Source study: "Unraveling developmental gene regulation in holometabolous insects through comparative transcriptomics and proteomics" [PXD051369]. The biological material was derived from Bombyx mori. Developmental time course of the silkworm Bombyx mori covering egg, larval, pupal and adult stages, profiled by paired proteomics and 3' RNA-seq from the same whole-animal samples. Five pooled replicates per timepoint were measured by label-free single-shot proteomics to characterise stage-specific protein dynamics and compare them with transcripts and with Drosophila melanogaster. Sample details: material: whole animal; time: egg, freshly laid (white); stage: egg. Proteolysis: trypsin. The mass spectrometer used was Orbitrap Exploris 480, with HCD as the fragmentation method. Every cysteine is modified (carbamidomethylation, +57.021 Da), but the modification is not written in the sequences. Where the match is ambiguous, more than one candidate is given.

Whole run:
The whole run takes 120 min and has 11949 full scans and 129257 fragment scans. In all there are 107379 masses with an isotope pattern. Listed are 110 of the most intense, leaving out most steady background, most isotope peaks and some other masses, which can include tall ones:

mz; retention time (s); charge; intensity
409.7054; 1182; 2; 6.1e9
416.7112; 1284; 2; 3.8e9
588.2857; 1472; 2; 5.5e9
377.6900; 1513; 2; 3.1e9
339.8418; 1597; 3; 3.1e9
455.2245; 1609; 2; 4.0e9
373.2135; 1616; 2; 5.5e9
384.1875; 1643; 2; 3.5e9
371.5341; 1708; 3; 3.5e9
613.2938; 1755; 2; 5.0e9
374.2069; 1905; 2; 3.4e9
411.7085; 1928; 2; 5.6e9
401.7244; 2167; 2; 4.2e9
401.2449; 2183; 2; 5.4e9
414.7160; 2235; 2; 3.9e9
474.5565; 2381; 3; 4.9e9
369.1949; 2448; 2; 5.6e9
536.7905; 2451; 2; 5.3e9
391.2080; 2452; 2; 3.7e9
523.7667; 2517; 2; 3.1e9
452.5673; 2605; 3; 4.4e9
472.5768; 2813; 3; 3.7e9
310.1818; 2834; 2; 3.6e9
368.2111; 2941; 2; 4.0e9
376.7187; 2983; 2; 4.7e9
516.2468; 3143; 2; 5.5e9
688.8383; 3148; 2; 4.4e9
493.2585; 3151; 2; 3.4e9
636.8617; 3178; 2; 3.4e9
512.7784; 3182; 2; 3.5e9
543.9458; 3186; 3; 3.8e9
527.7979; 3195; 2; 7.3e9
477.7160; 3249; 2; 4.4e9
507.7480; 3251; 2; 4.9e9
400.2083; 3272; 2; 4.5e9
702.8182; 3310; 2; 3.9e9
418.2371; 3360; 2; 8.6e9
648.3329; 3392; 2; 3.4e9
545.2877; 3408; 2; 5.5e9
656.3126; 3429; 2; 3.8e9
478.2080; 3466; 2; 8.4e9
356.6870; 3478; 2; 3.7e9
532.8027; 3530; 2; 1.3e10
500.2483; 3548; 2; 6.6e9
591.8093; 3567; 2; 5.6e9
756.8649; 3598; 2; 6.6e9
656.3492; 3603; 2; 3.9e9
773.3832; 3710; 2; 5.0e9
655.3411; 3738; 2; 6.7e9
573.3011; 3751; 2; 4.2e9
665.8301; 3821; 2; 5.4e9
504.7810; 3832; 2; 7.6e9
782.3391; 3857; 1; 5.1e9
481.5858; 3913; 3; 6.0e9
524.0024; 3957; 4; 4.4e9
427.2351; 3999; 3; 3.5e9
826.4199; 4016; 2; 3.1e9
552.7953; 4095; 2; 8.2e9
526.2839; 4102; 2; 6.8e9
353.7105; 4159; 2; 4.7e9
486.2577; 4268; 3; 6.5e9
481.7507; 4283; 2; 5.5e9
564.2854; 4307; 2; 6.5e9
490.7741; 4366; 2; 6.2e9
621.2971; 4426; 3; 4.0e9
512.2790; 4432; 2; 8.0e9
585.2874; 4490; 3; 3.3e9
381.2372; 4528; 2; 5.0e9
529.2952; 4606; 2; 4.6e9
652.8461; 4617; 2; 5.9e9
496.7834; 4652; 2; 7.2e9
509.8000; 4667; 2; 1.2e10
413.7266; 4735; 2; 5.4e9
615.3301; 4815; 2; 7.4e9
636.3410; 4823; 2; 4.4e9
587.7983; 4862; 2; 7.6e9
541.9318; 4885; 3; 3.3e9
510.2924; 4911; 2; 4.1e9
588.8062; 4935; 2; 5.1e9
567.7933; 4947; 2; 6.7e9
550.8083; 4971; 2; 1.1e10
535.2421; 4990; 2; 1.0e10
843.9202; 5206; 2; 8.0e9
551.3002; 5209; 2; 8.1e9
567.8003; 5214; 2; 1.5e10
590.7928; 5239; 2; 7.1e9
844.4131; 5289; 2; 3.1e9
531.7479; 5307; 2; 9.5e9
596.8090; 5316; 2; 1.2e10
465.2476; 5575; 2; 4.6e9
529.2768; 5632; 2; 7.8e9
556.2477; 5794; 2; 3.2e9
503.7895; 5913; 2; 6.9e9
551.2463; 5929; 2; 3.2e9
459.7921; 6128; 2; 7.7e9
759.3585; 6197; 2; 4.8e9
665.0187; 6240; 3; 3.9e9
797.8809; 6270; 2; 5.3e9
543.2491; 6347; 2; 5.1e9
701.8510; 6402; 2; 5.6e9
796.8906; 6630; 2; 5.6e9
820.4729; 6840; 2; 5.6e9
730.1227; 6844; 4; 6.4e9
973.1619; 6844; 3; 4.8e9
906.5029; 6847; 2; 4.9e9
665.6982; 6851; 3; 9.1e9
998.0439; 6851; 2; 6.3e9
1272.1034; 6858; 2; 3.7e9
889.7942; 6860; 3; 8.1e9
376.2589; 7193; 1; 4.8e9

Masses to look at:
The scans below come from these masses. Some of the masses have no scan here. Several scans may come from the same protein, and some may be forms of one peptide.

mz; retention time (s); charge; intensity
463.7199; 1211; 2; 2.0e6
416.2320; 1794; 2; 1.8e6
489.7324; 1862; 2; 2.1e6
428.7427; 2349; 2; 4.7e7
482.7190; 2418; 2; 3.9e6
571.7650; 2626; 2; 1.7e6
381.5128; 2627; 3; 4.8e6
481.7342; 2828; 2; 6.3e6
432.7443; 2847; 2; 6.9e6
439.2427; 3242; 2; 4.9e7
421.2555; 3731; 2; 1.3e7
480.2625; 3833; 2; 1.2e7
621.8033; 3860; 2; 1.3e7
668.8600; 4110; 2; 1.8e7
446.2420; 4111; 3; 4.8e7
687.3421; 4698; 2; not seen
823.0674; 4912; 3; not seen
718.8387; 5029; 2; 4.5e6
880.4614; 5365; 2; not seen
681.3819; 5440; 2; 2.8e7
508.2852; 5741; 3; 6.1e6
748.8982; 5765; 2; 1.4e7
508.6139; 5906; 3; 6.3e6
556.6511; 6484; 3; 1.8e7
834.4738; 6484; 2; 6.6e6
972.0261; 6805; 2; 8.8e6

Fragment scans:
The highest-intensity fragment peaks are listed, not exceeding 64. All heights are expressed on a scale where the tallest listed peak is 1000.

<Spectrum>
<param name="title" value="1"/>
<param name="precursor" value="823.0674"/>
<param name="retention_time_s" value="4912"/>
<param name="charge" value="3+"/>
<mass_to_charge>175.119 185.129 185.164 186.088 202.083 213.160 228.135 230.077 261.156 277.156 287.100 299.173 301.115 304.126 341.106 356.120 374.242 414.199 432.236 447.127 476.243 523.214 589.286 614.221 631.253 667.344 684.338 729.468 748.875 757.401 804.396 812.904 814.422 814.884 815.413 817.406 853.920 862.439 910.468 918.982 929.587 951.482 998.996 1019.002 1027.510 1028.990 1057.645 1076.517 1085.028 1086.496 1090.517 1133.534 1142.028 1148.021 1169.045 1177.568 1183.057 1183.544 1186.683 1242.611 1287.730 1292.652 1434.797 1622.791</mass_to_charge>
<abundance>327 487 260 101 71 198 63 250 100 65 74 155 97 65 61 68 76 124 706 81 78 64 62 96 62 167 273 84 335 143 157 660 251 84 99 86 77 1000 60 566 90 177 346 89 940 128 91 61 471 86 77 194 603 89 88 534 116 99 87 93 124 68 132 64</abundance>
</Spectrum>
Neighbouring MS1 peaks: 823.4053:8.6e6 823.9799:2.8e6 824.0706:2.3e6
Leading candidate: LANDGCIVQYRPEHGPLDAWR
Confidence: 0.99
Protein: Large ribosomal subunit protein uL16 (RpL10, Q5UAT0)
Explained peaks: y1 175.119; b2 185.129; internal-IV-CO 185.164; internal-AN 186.088; internal-ND-CO 202.083; internal-IV 213.160; internal-VQ 228.135; internal-ND 230.077; internal-NDG 287.100; b3 299.173; internal-AND 301.115; b4 414.199; y3 432.236; internal-NDGC 447.127; y8²⁺ 476.243; y10²⁺ 589.286; b6-NH3 614.221; b6 631.253; y11²⁺ 667.344; y12²⁺ 748.875; y6 757.401; y13-NH3²⁺ 804.396; y13²⁺ 812.904; y7 814.422; y14-NH3²⁺ 853.920; y14²⁺ 862.439; y15-NH3²⁺ 910.468; y15²⁺ 918.982; y8 951.482; y16²⁺ 998.996; y17-NH3²⁺ 1019.002; y17²⁺ 1027.510; y18-NH3²⁺ 1076.517; y18²⁺ 1085.028; y19-NH3²⁺ 1133.534; y20-NH3²⁺ 1169.045; y10 1177.568

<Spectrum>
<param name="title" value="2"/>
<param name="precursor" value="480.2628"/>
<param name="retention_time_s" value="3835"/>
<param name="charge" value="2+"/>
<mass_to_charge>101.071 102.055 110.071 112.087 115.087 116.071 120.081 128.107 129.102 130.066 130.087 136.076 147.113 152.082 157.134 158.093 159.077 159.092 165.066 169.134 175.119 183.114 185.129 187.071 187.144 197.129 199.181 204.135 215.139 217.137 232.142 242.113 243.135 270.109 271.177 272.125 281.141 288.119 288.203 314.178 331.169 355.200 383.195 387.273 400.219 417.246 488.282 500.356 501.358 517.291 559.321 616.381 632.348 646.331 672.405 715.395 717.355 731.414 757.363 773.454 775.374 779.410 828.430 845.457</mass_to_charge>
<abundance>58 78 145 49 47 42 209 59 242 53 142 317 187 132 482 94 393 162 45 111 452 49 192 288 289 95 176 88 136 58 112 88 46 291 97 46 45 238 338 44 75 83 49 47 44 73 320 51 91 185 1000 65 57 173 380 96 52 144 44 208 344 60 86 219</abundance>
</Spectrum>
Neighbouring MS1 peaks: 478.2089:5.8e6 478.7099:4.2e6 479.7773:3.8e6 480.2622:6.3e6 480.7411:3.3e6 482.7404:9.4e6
Leading candidate: DATLAAELR
Confidence: 0.99
Protein: Alpha-actinin, sarcomeric (A0A8R2HQU5)
Explained peaks: immonium E 102.055; immonium R-NH3 112.087; internal-LA-CO 157.134; y1-NH3 158.093; a2 159.077; y1 175.119; internal-LA 185.129; b2 187.071; internal-TL-CO 187.144; internal-TL-H2O 197.129; internal-TL 215.139; internal-EL 243.135; b3-H2O 270.109; y2-NH3 271.177; internal-AAE 272.125; b3 288.119; y2 288.203; b4-H2O 383.195; y3-NH3 400.219; y3 417.246; y4 488.282; y5 559.321; y6 672.405; y7 773.454

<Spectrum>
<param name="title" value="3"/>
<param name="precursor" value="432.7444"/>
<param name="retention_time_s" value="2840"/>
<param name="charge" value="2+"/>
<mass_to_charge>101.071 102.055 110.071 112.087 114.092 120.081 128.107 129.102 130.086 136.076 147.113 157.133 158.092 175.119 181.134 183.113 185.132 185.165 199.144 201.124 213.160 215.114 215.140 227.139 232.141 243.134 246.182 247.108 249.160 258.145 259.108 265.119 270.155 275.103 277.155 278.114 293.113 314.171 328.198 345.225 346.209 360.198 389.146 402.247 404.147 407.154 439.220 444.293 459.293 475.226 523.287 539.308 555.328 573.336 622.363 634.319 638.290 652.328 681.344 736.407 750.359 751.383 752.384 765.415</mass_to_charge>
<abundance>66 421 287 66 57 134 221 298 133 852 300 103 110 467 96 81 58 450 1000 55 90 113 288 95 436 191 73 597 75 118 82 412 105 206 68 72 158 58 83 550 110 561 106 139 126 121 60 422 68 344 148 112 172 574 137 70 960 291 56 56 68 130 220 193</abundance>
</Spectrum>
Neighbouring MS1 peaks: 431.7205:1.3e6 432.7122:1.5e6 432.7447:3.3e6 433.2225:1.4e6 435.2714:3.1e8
Leading candidate: VLEYNVK
Confidence: 0.85
Competing matches: LEYLAQK (confidence 0.10)
Another sequence also explains some of the peaks.
Explained peaks, assuming the first: immonium E 102.055; y1-H2O 129.102; y1-NH3 130.086; immonium Y 136.076; y1 147.113; a2 185.165; b2 213.160; y2 246.182; y4 523.287; y5-H2O 634.319; y5 652.328; y6 765.415

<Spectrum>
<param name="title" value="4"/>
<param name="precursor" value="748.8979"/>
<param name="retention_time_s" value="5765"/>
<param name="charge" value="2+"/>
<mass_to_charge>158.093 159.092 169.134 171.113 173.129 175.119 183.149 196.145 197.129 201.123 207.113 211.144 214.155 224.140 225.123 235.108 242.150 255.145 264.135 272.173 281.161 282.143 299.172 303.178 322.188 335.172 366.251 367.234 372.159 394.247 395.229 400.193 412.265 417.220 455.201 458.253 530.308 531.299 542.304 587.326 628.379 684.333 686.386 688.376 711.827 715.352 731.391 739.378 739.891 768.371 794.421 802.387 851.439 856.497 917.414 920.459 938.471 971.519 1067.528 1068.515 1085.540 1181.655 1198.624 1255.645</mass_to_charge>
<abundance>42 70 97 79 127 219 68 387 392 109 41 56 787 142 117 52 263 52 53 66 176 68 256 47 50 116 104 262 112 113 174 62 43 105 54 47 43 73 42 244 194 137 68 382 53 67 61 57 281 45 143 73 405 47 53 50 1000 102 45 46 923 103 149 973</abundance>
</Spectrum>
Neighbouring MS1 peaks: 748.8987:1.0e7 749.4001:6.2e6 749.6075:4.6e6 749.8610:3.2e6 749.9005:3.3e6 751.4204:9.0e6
Leading candidate: QIGLFSYTGLNQR
Confidence: 0.99
Protein: Aspartate aminotransferase (A0A8R1WID8)
Explained peaks: y1-NH3 158.093; internal-IG 171.113; y1 175.119; internal-FS-CO 207.113; a2 214.155; b2-H2O 224.140; b2-NH3 225.123; internal-FS 235.108; b2 242.150; b3-H2O 281.161; b3-NH3 282.143; b3 299.172; y2 303.178; b4-H2O 394.247; b4-NH3 395.229; y3-NH3 400.193; y3 417.220; y4 530.308; b5-NH3 542.304; y5 587.326; y6 688.376; parent-H2O²⁺ 739.891; y7 851.439; y8-H2O 920.459; y8 938.471; y9-H2O 1067.528; y9-NH3 1068.515; y9 1085.540; y10 1198.624; y11 1255.645

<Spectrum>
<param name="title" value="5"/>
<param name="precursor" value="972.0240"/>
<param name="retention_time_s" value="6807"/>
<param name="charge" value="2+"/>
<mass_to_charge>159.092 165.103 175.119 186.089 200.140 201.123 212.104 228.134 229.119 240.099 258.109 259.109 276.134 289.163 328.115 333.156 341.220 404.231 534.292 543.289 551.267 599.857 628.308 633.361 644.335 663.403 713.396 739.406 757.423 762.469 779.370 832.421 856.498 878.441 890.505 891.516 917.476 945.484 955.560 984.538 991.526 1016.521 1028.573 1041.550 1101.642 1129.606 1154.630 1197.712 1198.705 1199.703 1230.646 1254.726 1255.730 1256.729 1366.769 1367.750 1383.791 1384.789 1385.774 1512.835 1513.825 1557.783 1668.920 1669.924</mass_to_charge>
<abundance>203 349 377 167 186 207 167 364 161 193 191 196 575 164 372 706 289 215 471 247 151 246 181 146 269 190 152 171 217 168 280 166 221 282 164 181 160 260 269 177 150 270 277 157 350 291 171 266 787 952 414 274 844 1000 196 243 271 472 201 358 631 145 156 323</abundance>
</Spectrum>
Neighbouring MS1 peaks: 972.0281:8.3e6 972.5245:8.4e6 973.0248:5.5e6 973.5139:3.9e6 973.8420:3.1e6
Leading candidate: FQGVEQGPPIEVFLLNR
Confidence: 0.90
Protein: Aspartate aminotransferase (A0A8R1WID8)
Explained peaks: y1 175.119; b2-NH3 259.109; b2 276.134; y2 289.163; b3 333.156; y7 890.505; y7 iso1 891.516; y10 1197.712; y11 1254.726

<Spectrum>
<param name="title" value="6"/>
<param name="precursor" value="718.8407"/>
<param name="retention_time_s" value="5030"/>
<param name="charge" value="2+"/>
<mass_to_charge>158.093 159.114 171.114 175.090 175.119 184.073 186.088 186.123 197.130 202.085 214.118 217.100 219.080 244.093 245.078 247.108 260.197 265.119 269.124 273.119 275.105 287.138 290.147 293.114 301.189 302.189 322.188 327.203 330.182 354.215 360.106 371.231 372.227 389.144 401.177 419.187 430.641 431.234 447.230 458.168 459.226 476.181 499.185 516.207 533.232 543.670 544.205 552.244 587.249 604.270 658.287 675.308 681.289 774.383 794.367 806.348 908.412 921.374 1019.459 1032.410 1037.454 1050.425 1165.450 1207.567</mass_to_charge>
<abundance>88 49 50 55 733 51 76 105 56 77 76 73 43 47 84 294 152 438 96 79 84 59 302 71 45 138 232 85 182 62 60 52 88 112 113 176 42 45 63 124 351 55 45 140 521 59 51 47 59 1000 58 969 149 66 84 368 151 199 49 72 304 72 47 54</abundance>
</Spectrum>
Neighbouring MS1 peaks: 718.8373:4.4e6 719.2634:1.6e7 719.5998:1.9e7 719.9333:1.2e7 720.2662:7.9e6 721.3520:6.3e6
Leading candidate: AGTGIENIEDDFR
Confidence: 0.90
Protein: Alpha-actinin, sarcomeric (A0A8R2HQU5)
Explained peaks: y1-NH3 158.093; y1 175.119; b4-H2O 269.124; b4 287.138; y2 322.188; internal-EDD 360.106; y4 552.244; y5 681.289; y6 794.367; y7 908.412; y8-H2O 1019.459; y8 1037.454; y10 1207.567

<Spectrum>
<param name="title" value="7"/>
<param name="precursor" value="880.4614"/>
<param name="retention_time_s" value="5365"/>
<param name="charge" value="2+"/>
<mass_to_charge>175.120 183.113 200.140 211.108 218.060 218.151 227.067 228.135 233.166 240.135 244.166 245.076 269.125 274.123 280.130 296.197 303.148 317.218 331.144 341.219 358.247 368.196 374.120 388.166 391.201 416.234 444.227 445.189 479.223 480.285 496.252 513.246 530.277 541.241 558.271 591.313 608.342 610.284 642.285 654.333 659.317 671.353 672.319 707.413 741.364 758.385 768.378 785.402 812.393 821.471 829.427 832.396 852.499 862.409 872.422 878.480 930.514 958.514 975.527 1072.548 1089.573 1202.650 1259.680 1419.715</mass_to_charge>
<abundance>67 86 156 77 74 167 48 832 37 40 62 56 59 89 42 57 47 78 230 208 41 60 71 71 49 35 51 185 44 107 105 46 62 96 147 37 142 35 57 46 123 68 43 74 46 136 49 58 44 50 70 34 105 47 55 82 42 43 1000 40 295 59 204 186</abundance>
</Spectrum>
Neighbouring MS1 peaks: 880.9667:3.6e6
Leading candidate: INICGLNPGNVQYVAK
Confidence: 0.99
Protein: Aspartate aminotransferase (A0A8R1WID8)
Explained peaks: a2 200.140; b2-NH3 211.108; internal-CG 218.060; y2 218.151; b2 228.135; internal-NPG 269.125; internal-IC 274.123; y3 317.218; internal-ICG 331.144; b3 341.219; internal-PGNV 368.196; internal-NIC 388.166; internal-VQY 391.201; internal-ICGL 444.227; internal-NICG 445.189; y4 480.285; internal-PGNVQ 496.252; a5 530.277; b5-NH3 541.241; b5 558.271; y5-NH3 591.313; y5 608.342; b6-NH3 654.333; internal-PGNVQY 659.317; b6 671.353; y6 707.413; y14-NH3²⁺ 758.385; b7-NH3 768.378; b7 785.402; y8 878.480; y9-NH3 958.514; y9 975.527; y10-NH3 1072.548; y10 1089.573; y11 1202.650; y12 1259.680; y13 1419.715

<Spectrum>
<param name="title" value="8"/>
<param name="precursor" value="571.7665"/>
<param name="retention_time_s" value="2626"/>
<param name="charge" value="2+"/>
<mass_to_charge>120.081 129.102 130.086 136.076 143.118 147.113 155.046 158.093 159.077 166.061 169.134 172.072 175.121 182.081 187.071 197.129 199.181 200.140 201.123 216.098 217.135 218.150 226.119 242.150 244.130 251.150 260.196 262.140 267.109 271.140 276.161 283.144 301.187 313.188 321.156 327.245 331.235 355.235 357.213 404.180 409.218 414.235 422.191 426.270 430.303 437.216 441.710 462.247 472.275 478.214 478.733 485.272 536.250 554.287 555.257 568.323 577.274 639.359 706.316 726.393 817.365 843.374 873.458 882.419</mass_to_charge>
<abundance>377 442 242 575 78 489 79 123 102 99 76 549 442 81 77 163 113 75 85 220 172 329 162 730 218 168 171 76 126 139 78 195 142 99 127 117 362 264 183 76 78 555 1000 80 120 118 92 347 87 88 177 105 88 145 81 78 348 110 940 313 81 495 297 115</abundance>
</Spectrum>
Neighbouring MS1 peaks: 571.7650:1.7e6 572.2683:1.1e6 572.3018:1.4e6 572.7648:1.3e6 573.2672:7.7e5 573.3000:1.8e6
Leading candidate: ADIHEDWTR
Confidence: 0.99
Protein: Alpha-actinin, sarcomeric (A0A8R2HQU5)
Explained peaks: y1-NH3 158.093; a2 159.077; y1 175.121; b2 187.071; a4 409.218; y6²⁺ 422.191; b4 437.216; y3 462.247; y7²⁺ 478.733; y8²⁺ 536.250; y4 577.274; y5 706.316; y6 843.374
Probable co-eluting peptide: GNVFSAGHNLK, charge 2, m/z 572.30; its peaks: y1 147.113; b2 172.072; y2 260.196; b3 271.140; y5 568.323; y6 639.359; y7 726.393; y8 873.458

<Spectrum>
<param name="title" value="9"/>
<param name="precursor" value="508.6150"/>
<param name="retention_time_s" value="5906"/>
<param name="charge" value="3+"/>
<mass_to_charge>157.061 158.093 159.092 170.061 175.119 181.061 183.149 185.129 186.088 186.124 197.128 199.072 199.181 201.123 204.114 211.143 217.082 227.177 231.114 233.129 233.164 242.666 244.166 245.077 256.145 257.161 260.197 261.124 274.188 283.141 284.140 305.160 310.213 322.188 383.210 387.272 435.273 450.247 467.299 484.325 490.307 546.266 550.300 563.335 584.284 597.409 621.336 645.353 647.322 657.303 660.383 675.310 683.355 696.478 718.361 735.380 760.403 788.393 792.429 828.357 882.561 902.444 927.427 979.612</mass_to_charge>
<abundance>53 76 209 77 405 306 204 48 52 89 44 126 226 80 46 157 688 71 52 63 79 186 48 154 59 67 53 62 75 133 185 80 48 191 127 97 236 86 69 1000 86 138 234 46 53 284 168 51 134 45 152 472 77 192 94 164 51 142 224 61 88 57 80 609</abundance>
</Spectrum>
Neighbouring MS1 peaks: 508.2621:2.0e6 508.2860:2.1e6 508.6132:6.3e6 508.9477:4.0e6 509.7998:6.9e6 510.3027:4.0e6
Leading candidate: DEN[Deamidated]GKPWVLPIVR
Confidence: 0.90
Protein: Aspartate aminotransferase (A0A8R1WID8)
Explained peaks: y1-NH3 158.093; immonium W 159.092; y1 175.119; internal-LP-CO 183.149; internal-GK 186.124; internal-LP 211.143; a2 217.082; y4²⁺ 242.666; b2 245.077; internal-PW-CO 256.145; y2-NH3 257.161; y2 274.188; internal-PW 284.140; internal-VLP 310.213; internal-PWV 383.210; y3 387.272; y4-NH3 467.299; y4 484.325; y8²⁺ 490.307; y5 597.409; y6 696.478; b7 828.357; y7 882.561; b8 927.427; y8 979.612

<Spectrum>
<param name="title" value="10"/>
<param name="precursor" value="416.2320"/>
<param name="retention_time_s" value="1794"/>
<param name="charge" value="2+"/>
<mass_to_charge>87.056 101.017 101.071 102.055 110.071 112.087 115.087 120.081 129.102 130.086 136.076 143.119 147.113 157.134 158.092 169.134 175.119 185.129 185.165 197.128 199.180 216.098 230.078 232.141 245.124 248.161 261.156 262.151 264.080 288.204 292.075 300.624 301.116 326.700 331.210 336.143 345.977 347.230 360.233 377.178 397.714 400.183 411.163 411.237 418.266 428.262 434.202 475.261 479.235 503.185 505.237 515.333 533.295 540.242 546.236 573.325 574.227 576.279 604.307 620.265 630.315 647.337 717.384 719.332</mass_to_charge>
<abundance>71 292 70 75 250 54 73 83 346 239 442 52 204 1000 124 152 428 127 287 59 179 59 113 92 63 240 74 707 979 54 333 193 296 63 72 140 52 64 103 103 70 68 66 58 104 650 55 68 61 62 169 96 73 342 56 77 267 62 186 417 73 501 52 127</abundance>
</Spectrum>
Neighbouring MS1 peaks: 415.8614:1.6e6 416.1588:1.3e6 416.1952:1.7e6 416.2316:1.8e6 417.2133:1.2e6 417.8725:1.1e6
Leading candidate: AINDAVTK
Confidence: 0.99
Protein: Aspartate aminotransferase (A0A8R1WID8)
Explained peaks: immonium N 87.056; y1-H2O 129.102; y1-NH3 130.086; y1 147.113; a2 157.134; b2 185.129; y2 248.161; internal-NDA 301.116; y3 347.230; internal-NDAV 400.183; y4 418.266; y5 533.295; y6-NH3 630.315; y6 647.337

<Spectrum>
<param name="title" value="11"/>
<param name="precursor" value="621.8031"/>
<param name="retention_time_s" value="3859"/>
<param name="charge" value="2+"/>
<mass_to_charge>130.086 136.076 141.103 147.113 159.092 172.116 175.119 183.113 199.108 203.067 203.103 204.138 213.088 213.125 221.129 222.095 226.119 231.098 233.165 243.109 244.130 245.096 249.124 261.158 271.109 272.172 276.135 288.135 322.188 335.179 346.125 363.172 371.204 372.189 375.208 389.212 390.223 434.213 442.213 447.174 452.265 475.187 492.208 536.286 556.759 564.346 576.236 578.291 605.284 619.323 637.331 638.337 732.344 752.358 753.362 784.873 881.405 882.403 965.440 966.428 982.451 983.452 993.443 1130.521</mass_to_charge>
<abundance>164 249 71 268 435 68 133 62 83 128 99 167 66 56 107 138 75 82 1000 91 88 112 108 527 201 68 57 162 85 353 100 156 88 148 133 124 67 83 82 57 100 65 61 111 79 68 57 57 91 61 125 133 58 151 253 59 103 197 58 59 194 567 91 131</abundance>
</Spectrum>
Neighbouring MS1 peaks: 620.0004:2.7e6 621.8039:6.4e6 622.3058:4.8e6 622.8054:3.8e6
Leading candidate: LFTEDTFQNK
Confidence: 0.99
Protein: Aspartate aminotransferase (A0A8R1WID8)
Explained peaks: y1-NH3 130.086; y1 147.113; a2 233.165; y2-NH3 244.130; b2 261.158; internal-TED 346.125; y3-H2O 371.204; y3-NH3 372.189; y3 389.212; internal-TEDT 447.174; internal-DTFQ 492.208; y4 536.286; y9-NH3²⁺ 556.759; y5-H2O 619.323; y5 637.331; y6 752.358; y7 881.405; b8-NH3 965.440; b8 982.451

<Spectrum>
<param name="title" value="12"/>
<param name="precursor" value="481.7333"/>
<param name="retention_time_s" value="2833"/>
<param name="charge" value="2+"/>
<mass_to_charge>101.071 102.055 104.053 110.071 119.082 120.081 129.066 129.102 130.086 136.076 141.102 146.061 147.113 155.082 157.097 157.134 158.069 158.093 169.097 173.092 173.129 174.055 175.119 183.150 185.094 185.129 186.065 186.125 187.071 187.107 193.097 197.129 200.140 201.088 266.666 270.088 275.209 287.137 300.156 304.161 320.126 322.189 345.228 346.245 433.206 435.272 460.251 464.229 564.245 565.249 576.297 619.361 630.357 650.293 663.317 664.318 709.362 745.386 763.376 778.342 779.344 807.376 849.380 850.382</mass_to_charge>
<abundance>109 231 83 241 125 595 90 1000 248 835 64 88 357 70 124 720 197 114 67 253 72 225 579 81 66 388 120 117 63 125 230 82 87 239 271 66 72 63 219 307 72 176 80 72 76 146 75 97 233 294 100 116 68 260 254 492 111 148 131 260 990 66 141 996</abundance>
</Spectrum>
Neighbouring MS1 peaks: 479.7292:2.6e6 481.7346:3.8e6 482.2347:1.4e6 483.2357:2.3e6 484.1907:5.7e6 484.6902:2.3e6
Leading candidate: IADVMEER
Confidence: 0.99
Protein: Aspartate aminotransferase (A0A8R1WID8)
Explained peaks: immonium E 102.055; immonium M 104.053; a2 157.134; y1-NH3 158.093; y1 175.119; b2 185.129; y2-NH3 287.137; b3 300.156; y2 304.161; y3 433.206; y4 564.245; y5 663.317; y6 778.342; y7 849.380

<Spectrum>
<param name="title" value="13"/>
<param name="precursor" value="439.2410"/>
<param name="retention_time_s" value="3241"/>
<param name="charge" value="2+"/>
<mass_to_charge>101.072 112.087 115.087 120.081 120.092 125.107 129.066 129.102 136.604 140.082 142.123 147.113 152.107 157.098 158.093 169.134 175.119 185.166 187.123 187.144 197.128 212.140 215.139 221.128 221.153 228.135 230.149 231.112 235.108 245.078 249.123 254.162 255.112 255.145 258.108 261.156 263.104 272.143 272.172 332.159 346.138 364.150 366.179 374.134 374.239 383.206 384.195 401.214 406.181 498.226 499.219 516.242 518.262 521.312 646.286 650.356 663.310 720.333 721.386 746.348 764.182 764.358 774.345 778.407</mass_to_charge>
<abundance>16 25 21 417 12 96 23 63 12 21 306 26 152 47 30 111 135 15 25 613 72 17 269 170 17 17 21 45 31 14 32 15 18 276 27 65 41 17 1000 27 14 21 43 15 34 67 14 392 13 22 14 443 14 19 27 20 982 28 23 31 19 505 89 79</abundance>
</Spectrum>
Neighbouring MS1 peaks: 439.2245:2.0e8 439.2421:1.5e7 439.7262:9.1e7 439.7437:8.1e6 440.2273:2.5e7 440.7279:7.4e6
Leading candidate: VGAEFLNK
Confidence: 0.90
Protein: Aspartate aminotransferase (A0A8R1WID8)
Explained peaks: immonium F 120.081; a2 129.102; y1 147.113; b2 157.098; b3 228.135; y2 261.156; y3 374.239; y4 521.312; y5 650.356; y6 721.386; y7 778.407
Probable co-eluting peptide: LTFDEPR, charge 2, m/z 439.22; its peaks: y1 175.119; b2 215.139; y2 272.172; y3 401.214; y4 516.242; y5 663.310; y6 764.358

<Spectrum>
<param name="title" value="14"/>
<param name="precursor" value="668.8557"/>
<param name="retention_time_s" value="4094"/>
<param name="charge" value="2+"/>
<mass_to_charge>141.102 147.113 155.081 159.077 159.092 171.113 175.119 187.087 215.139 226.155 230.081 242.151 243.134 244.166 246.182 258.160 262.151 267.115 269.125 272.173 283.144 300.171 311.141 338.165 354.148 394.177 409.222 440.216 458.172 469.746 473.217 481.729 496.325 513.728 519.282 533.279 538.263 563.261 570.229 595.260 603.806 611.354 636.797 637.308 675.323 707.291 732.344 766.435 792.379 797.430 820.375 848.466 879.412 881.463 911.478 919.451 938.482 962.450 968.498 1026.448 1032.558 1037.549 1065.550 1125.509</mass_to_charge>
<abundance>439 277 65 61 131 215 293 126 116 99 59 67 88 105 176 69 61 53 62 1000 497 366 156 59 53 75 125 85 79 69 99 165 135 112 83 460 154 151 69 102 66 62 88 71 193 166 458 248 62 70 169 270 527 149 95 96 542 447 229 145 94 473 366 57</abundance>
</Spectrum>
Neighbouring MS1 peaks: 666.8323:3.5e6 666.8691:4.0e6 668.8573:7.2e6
Leading candidate: LGTPGNWDHIVK
Confidence: 0.99
Protein: Aspartate aminotransferase (A0A8R1WID8)
Explained peaks: y1 147.113; immonium W 159.092; b2 171.113; a3 244.166; y2 246.182; internal-PGN 269.125; y4 496.325; y9²⁺ 533.279; internal-PGNWD 570.229; y11-NH3²⁺ 603.806; y5 611.354; internal-PGNWDH 707.291; y6 797.430; y7 911.478; y8 968.498; y9 1065.550

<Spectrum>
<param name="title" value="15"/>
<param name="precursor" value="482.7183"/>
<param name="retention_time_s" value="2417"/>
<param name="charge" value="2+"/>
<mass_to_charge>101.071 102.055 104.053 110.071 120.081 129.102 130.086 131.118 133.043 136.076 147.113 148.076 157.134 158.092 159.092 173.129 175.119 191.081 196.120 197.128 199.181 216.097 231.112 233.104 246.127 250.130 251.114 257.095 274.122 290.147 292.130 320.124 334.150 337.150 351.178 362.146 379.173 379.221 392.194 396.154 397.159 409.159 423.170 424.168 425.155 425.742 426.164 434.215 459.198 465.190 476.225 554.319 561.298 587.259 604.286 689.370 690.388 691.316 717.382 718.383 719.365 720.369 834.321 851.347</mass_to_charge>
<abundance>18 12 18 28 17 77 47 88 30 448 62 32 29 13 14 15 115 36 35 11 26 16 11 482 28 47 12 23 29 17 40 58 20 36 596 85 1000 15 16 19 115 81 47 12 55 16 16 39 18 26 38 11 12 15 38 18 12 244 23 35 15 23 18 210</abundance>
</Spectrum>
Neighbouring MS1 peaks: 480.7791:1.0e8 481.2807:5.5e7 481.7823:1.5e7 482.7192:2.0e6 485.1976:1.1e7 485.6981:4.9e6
Leading candidate: ICSQWDR
Confidence: 0.99
Protein: Alpha-actinin, sarcomeric (A0A8R2HQU5)
Explained peaks: immonium Q 101.071; immonium C(cam) 133.043; y1-NH3 158.092; immonium W 159.092; y1 175.119; a2 246.127; b2 274.122; y2 290.147; y3-NH3 459.198; y3 476.225; y4-NH3 587.259; y4 604.286; y5 691.316; y6-NH3 834.321; y6 851.347

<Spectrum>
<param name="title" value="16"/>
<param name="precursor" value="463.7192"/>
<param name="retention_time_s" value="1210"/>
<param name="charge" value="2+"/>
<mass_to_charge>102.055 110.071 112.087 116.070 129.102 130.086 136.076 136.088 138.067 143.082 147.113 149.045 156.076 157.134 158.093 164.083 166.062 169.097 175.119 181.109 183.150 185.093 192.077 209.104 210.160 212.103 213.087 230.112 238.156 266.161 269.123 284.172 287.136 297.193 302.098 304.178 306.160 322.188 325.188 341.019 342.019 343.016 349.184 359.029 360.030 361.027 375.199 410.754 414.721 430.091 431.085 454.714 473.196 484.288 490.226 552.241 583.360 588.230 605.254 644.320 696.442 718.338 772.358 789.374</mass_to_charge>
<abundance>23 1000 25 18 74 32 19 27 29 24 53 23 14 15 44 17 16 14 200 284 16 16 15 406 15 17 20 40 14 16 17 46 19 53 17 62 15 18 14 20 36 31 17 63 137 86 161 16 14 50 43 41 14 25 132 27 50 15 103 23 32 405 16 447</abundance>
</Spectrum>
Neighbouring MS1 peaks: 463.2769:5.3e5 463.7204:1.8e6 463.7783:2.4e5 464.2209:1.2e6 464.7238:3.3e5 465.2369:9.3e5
Leading candidate: HALDDAER
Confidence: 0.99
Protein: Alpha-actinin, sarcomeric (A0A8R2HQU5)
Explained peaks: immonium E 102.055; immonium H 110.071; immonium R-NH3 112.087; y1-NH3 158.093; y1 175.119; a2 181.109; b2 209.104; y2-NH3 287.136; internal-DDA 302.098; b3-H2O 304.178; b3 322.188; y3 375.199; parent-H2O²⁺ 454.714; y4-NH3 473.196; y4 490.226; b5 552.241; y5-NH3 588.230; y5 605.254; y6 718.338; y7 789.374

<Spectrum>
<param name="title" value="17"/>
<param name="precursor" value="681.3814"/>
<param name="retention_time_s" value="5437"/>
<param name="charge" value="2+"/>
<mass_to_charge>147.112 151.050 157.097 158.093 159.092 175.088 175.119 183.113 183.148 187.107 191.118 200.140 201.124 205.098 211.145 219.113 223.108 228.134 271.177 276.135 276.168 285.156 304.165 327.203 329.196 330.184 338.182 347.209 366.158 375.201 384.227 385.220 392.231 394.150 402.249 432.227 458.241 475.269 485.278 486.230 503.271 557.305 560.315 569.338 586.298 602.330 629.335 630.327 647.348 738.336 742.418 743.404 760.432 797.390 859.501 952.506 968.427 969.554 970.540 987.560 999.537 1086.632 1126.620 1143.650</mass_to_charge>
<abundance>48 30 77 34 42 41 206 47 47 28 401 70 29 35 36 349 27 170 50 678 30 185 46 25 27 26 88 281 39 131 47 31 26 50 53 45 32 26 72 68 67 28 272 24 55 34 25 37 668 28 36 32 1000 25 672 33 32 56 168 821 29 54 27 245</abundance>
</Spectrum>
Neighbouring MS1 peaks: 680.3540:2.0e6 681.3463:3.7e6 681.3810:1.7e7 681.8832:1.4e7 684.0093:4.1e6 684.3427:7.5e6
Leading candidate: AFGVQVLSGTGGLR
Confidence: 0.99
Protein: Aspartate aminotransferase (A0A8R1WID8)
Explained peaks: internal-GV 157.097; y1-NH3 158.093; y1 175.119; internal-LS-H2O 183.113; a2 191.118; internal-VQ-CO 200.140; internal-LS 201.124; internal-FG 205.098; b2 219.113; internal-VQ 228.134; y2-NH3 271.177; b3 276.135; internal-GVQ 285.156; internal-FGV 304.165; internal-VQV 327.203; a4 347.209; b4 375.201; internal-GVQV 384.227; y4-NH3 385.220; y4 402.249; internal-FGVQ 432.227; y5-H2O 485.278; b5-NH3 486.230; y6 560.315; b6 602.330; y7-H2O 629.335; y7-NH3 630.327; y7 647.348; y8-H2O 742.418; y8-NH3 743.404; y8 760.432; y9 859.501; y10-H2O 969.554; y10-NH3 970.540; y10 987.560; b11-H2O 999.537; y11 1086.632; y12-NH3 1126.620; y12 1143.650

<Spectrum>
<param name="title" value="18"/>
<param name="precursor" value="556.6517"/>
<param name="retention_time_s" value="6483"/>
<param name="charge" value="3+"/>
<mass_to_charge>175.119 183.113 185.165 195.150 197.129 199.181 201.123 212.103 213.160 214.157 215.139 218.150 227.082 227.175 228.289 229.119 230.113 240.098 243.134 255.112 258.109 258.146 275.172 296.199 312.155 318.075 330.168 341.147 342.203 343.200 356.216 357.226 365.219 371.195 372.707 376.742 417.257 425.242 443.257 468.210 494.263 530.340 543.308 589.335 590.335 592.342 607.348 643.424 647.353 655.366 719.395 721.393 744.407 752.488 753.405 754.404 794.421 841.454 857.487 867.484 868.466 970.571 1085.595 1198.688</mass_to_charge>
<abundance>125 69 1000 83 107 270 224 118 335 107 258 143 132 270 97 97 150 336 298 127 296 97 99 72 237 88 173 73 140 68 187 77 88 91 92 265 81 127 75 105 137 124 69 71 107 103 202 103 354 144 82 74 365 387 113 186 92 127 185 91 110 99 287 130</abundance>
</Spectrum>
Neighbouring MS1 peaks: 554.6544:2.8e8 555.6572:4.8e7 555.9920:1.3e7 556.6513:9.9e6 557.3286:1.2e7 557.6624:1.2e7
Leading candidate: VLEQIDLLHLEFAK
Confidence: 0.99
Protein: Alpha-actinin, sarcomeric (A0A8R2HQU5)
Explained peaks: y3²⁺ 183.113; a2 185.165; b2-H2O 195.150; y2-NH3 201.123; b2 213.160; y2 218.150; b3 342.203; y3 365.219; internal-LEQ 371.195; y6²⁺ 372.707; y4 494.263; y9²⁺ 543.308; y5-H2O 589.335; y5 607.348; y11-NH3²⁺ 655.366; y12-H2O²⁺ 719.395; y6 744.407; b7-NH3 794.421; y7 857.487; y8 970.571; y9 1085.595; y10 1198.688

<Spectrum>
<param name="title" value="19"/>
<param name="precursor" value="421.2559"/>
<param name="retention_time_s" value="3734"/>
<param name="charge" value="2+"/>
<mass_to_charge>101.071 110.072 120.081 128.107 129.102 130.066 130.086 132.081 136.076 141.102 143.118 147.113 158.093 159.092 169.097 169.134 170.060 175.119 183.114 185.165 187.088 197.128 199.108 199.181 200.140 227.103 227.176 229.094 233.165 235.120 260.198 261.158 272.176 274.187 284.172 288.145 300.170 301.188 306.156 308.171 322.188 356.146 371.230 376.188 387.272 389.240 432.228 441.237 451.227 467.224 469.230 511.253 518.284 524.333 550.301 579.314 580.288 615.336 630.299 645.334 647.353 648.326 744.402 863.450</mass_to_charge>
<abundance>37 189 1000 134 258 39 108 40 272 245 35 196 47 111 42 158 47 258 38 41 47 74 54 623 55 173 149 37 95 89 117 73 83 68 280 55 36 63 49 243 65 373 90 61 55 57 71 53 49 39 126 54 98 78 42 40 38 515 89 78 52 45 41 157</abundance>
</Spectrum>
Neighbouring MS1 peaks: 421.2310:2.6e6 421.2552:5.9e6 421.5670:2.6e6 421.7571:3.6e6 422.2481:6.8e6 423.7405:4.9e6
Leading candidate: LLPEELK
Confidence: 0.70
Competing matches: LIPEEIK (confidence 0.20)
The sequence fits with Ile and with Leu.
Protein: Alpha-actinin, sarcomeric (A0A8R2HQU5)
Explained peaks, assuming the first: y1-H2O 129.102; y1-NH3 130.086; y1 147.113; a2 199.181; b2 227.176; y2 260.198; y5²⁺ 308.171; internal-PEE 356.146; y3-H2O 371.230; y3 389.240; internal-LPEE 469.230; y4 518.284; y5 615.336

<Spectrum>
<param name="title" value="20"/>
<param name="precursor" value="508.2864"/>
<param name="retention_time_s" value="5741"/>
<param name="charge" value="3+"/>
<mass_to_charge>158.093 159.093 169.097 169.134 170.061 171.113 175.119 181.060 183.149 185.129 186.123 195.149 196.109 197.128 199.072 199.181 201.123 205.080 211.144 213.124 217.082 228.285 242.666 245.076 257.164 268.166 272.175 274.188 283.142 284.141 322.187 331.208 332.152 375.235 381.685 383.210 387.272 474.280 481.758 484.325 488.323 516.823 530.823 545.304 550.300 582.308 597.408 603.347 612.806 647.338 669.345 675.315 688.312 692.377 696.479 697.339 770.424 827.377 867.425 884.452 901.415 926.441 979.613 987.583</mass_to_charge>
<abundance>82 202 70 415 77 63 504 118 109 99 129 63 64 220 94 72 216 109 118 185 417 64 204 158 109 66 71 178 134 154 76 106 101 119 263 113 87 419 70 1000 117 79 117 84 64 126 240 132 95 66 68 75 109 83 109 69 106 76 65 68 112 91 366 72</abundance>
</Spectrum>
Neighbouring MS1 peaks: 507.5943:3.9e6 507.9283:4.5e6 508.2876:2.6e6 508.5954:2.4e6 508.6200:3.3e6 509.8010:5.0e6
Against scan 9, this peptide measures about 0.99 Da lighter. The peaks in common include that scan's y1, y2, y3, y4, y4²⁺, y5, y6 and y8. Shifted by that mass: scan 9's b7 to 827.377, b8 to 926.441.
Leading candidate: DENGKPWVLPIVR
Confidence: 0.99
Protein: Aspartate aminotransferase (A0A8R1WID8)
Explained peaks: y1-NH3 158.093; immonium W 159.093; y1 175.119; internal-LP-CO 183.149; internal-GK 186.123; internal-LP 211.144; a2 217.082; y4²⁺ 242.666; b2 245.076; y2-NH3 257.164; y2 274.188; internal-PW 284.141; internal-PWV 383.210; y3 387.272; y4 484.325; y5 597.408; y6 696.479; b7 827.377; b8 926.441; y8 979.613

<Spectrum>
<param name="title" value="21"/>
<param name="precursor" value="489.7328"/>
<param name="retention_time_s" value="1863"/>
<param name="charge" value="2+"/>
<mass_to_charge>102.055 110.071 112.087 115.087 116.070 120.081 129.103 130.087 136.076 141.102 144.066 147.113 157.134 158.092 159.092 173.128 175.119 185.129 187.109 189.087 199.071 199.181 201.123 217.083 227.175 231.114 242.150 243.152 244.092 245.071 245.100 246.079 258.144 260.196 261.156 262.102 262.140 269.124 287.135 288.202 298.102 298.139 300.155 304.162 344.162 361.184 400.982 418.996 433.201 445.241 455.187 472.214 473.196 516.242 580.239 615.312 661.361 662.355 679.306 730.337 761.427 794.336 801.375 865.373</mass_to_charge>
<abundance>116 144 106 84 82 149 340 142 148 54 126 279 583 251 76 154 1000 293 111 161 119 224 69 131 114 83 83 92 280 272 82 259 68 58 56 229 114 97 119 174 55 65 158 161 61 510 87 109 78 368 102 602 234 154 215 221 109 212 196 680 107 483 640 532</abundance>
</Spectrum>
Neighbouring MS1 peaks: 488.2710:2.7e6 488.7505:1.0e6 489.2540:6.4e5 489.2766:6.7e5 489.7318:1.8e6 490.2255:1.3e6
Compared with scan 12, this peptide measures about 16.00 Da heavier. Recurring here: scan 12's b2, b3, y1, y2 and y3. Moved by the same mass: scan 12's y4 to 580.239, y5 to 679.306, y6 to 794.336, y7 to 865.373.
Leading candidate: IADVM[Oxidation]EER
Confidence: 0.99
Protein: Aspartate aminotransferase (A0A8R1WID8)
Explained peaks: immonium E 102.055; immonium R-NH3 112.087; a2 157.134; y1-NH3 158.092; y1 175.119; b2 185.129; y2-NH3 287.135; b3 300.155; y2 304.162; y3 433.201; y4-CH4SO 516.242; y4 580.239; y5-CH4SO 615.312; y5 679.306; y6-CH4SO 730.337; y6 794.336; y7-CH4SO 801.375; y7 865.373

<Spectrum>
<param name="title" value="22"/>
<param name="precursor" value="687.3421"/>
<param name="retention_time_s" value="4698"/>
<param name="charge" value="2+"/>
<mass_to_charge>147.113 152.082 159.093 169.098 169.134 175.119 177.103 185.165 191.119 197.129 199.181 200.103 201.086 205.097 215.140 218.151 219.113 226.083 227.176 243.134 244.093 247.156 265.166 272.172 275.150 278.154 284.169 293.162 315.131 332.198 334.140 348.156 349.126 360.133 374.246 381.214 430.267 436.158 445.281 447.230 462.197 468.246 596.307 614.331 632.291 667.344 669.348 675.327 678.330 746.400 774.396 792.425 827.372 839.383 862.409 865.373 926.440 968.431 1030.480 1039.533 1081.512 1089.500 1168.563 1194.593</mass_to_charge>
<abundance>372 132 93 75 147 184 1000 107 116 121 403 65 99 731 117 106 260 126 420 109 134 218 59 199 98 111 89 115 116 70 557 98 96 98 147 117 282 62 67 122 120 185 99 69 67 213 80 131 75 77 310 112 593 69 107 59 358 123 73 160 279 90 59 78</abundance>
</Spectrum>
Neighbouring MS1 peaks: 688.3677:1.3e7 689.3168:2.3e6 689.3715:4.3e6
Leading candidate: GFELVCAQSYAK with an M+1 precursor
Confidence: 0.90
Protein: Aspartate aminotransferase (A0A8R1WID8)
Explained peaks: y1 147.113; a2 177.103; internal-AQ 200.103; b2 205.097; internal-EL-CO 215.140; y2 218.151; internal-EL 243.134; b3 334.140; internal-CAQ 360.133; y3 381.214; y4 468.246; y5 596.307; y6 667.344; y7 827.372; y8 926.440; y9 1039.533; y10 1168.563

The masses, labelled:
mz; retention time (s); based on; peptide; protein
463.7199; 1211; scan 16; HALDDAER; Alpha-actinin, sarcomeric (A0A8R2HQU5)
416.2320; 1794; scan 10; AINDAVTK; Aspartate aminotransferase (A0A8R1WID8)
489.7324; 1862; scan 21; IADVM[Oxidation]EER; Aspartate aminotransferase (A0A8R1WID8)
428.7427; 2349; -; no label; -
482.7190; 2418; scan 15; ICSQWDR; Alpha-actinin, sarcomeric (A0A8R2HQU5)
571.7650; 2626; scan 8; ADIHEDWTR; Alpha-actinin, sarcomeric (A0A8R2HQU5)
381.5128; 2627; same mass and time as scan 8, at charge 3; ADIHEDWTR; Alpha-actinin, sarcomeric (A0A8R2HQU5)
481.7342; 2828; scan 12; IADVMEER; Aspartate aminotransferase (A0A8R1WID8)
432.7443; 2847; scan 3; VLEYNVK; -
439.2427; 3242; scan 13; VGAEFLNK; Aspartate aminotransferase (A0A8R1WID8)
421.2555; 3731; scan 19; LLPEELK (I or L uncertain); Alpha-actinin, sarcomeric (A0A8R2HQU5)
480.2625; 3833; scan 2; DATLAAELR; Alpha-actinin, sarcomeric (A0A8R2HQU5)
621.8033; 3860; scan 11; LFTEDTFQNK; Aspartate aminotransferase (A0A8R1WID8)
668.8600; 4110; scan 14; LGTPGNWDHIVK; Aspartate aminotransferase (A0A8R1WID8)
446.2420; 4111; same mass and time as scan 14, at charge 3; LGTPGNWDHIVK; Aspartate aminotransferase (A0A8R1WID8)
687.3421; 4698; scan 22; GFELVCAQSYAK with an M+1 precursor; Aspartate aminotransferase (A0A8R1WID8)
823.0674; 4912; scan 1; LANDGCIVQYRPEHGPLDAWR; RpL10
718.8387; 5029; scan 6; AGTGIENIEDDFR; Alpha-actinin, sarcomeric (A0A8R2HQU5)
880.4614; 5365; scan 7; INICGLNPGNVQYVAK; Aspartate aminotransferase (A0A8R1WID8)
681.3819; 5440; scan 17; AFGVQVLSGTGGLR; Aspartate aminotransferase (A0A8R1WID8)
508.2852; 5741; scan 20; DENGKPWVLPIVR; Aspartate aminotransferase (A0A8R1WID8)
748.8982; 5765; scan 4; QIGLFSYTGLNQR; Aspartate aminotransferase (A0A8R1WID8)
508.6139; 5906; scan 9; DEN[Deamidated]GKPWVLPIVR; Aspartate aminotransferase (A0A8R1WID8)
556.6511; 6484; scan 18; VLEQIDLLHLEFAK; Alpha-actinin, sarcomeric (A0A8R2HQU5)
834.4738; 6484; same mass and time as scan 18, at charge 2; VLEQIDLLHLEFAK; Alpha-actinin, sarcomeric (A0A8R2HQU5)
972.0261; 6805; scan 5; FQGVEQGPPIEVFLLNR; Aspartate aminotransferase (A0A8R1WID8)

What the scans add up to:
- Scans 2, 6, 8, 15, 16, 18 and 19: 7 peptides of Alpha-actinin, sarcomeric (A0A8R2HQU5). These scans cover residues 55-67, 436-444, 512-518, 528-549, 648-656 and 799-805 of its 925 residues.
- Scans 4, 5, 7, 9, 10, 11, 12, 13, 14, 17, 20, 21 and 22: 11 peptides of Aspartate aminotransferase (A0A8R1WID8). These scans cover residues 5-31, 41-53, 99-120, 202-209, 241-252, 338-362 and 381-404 of its 415 residues.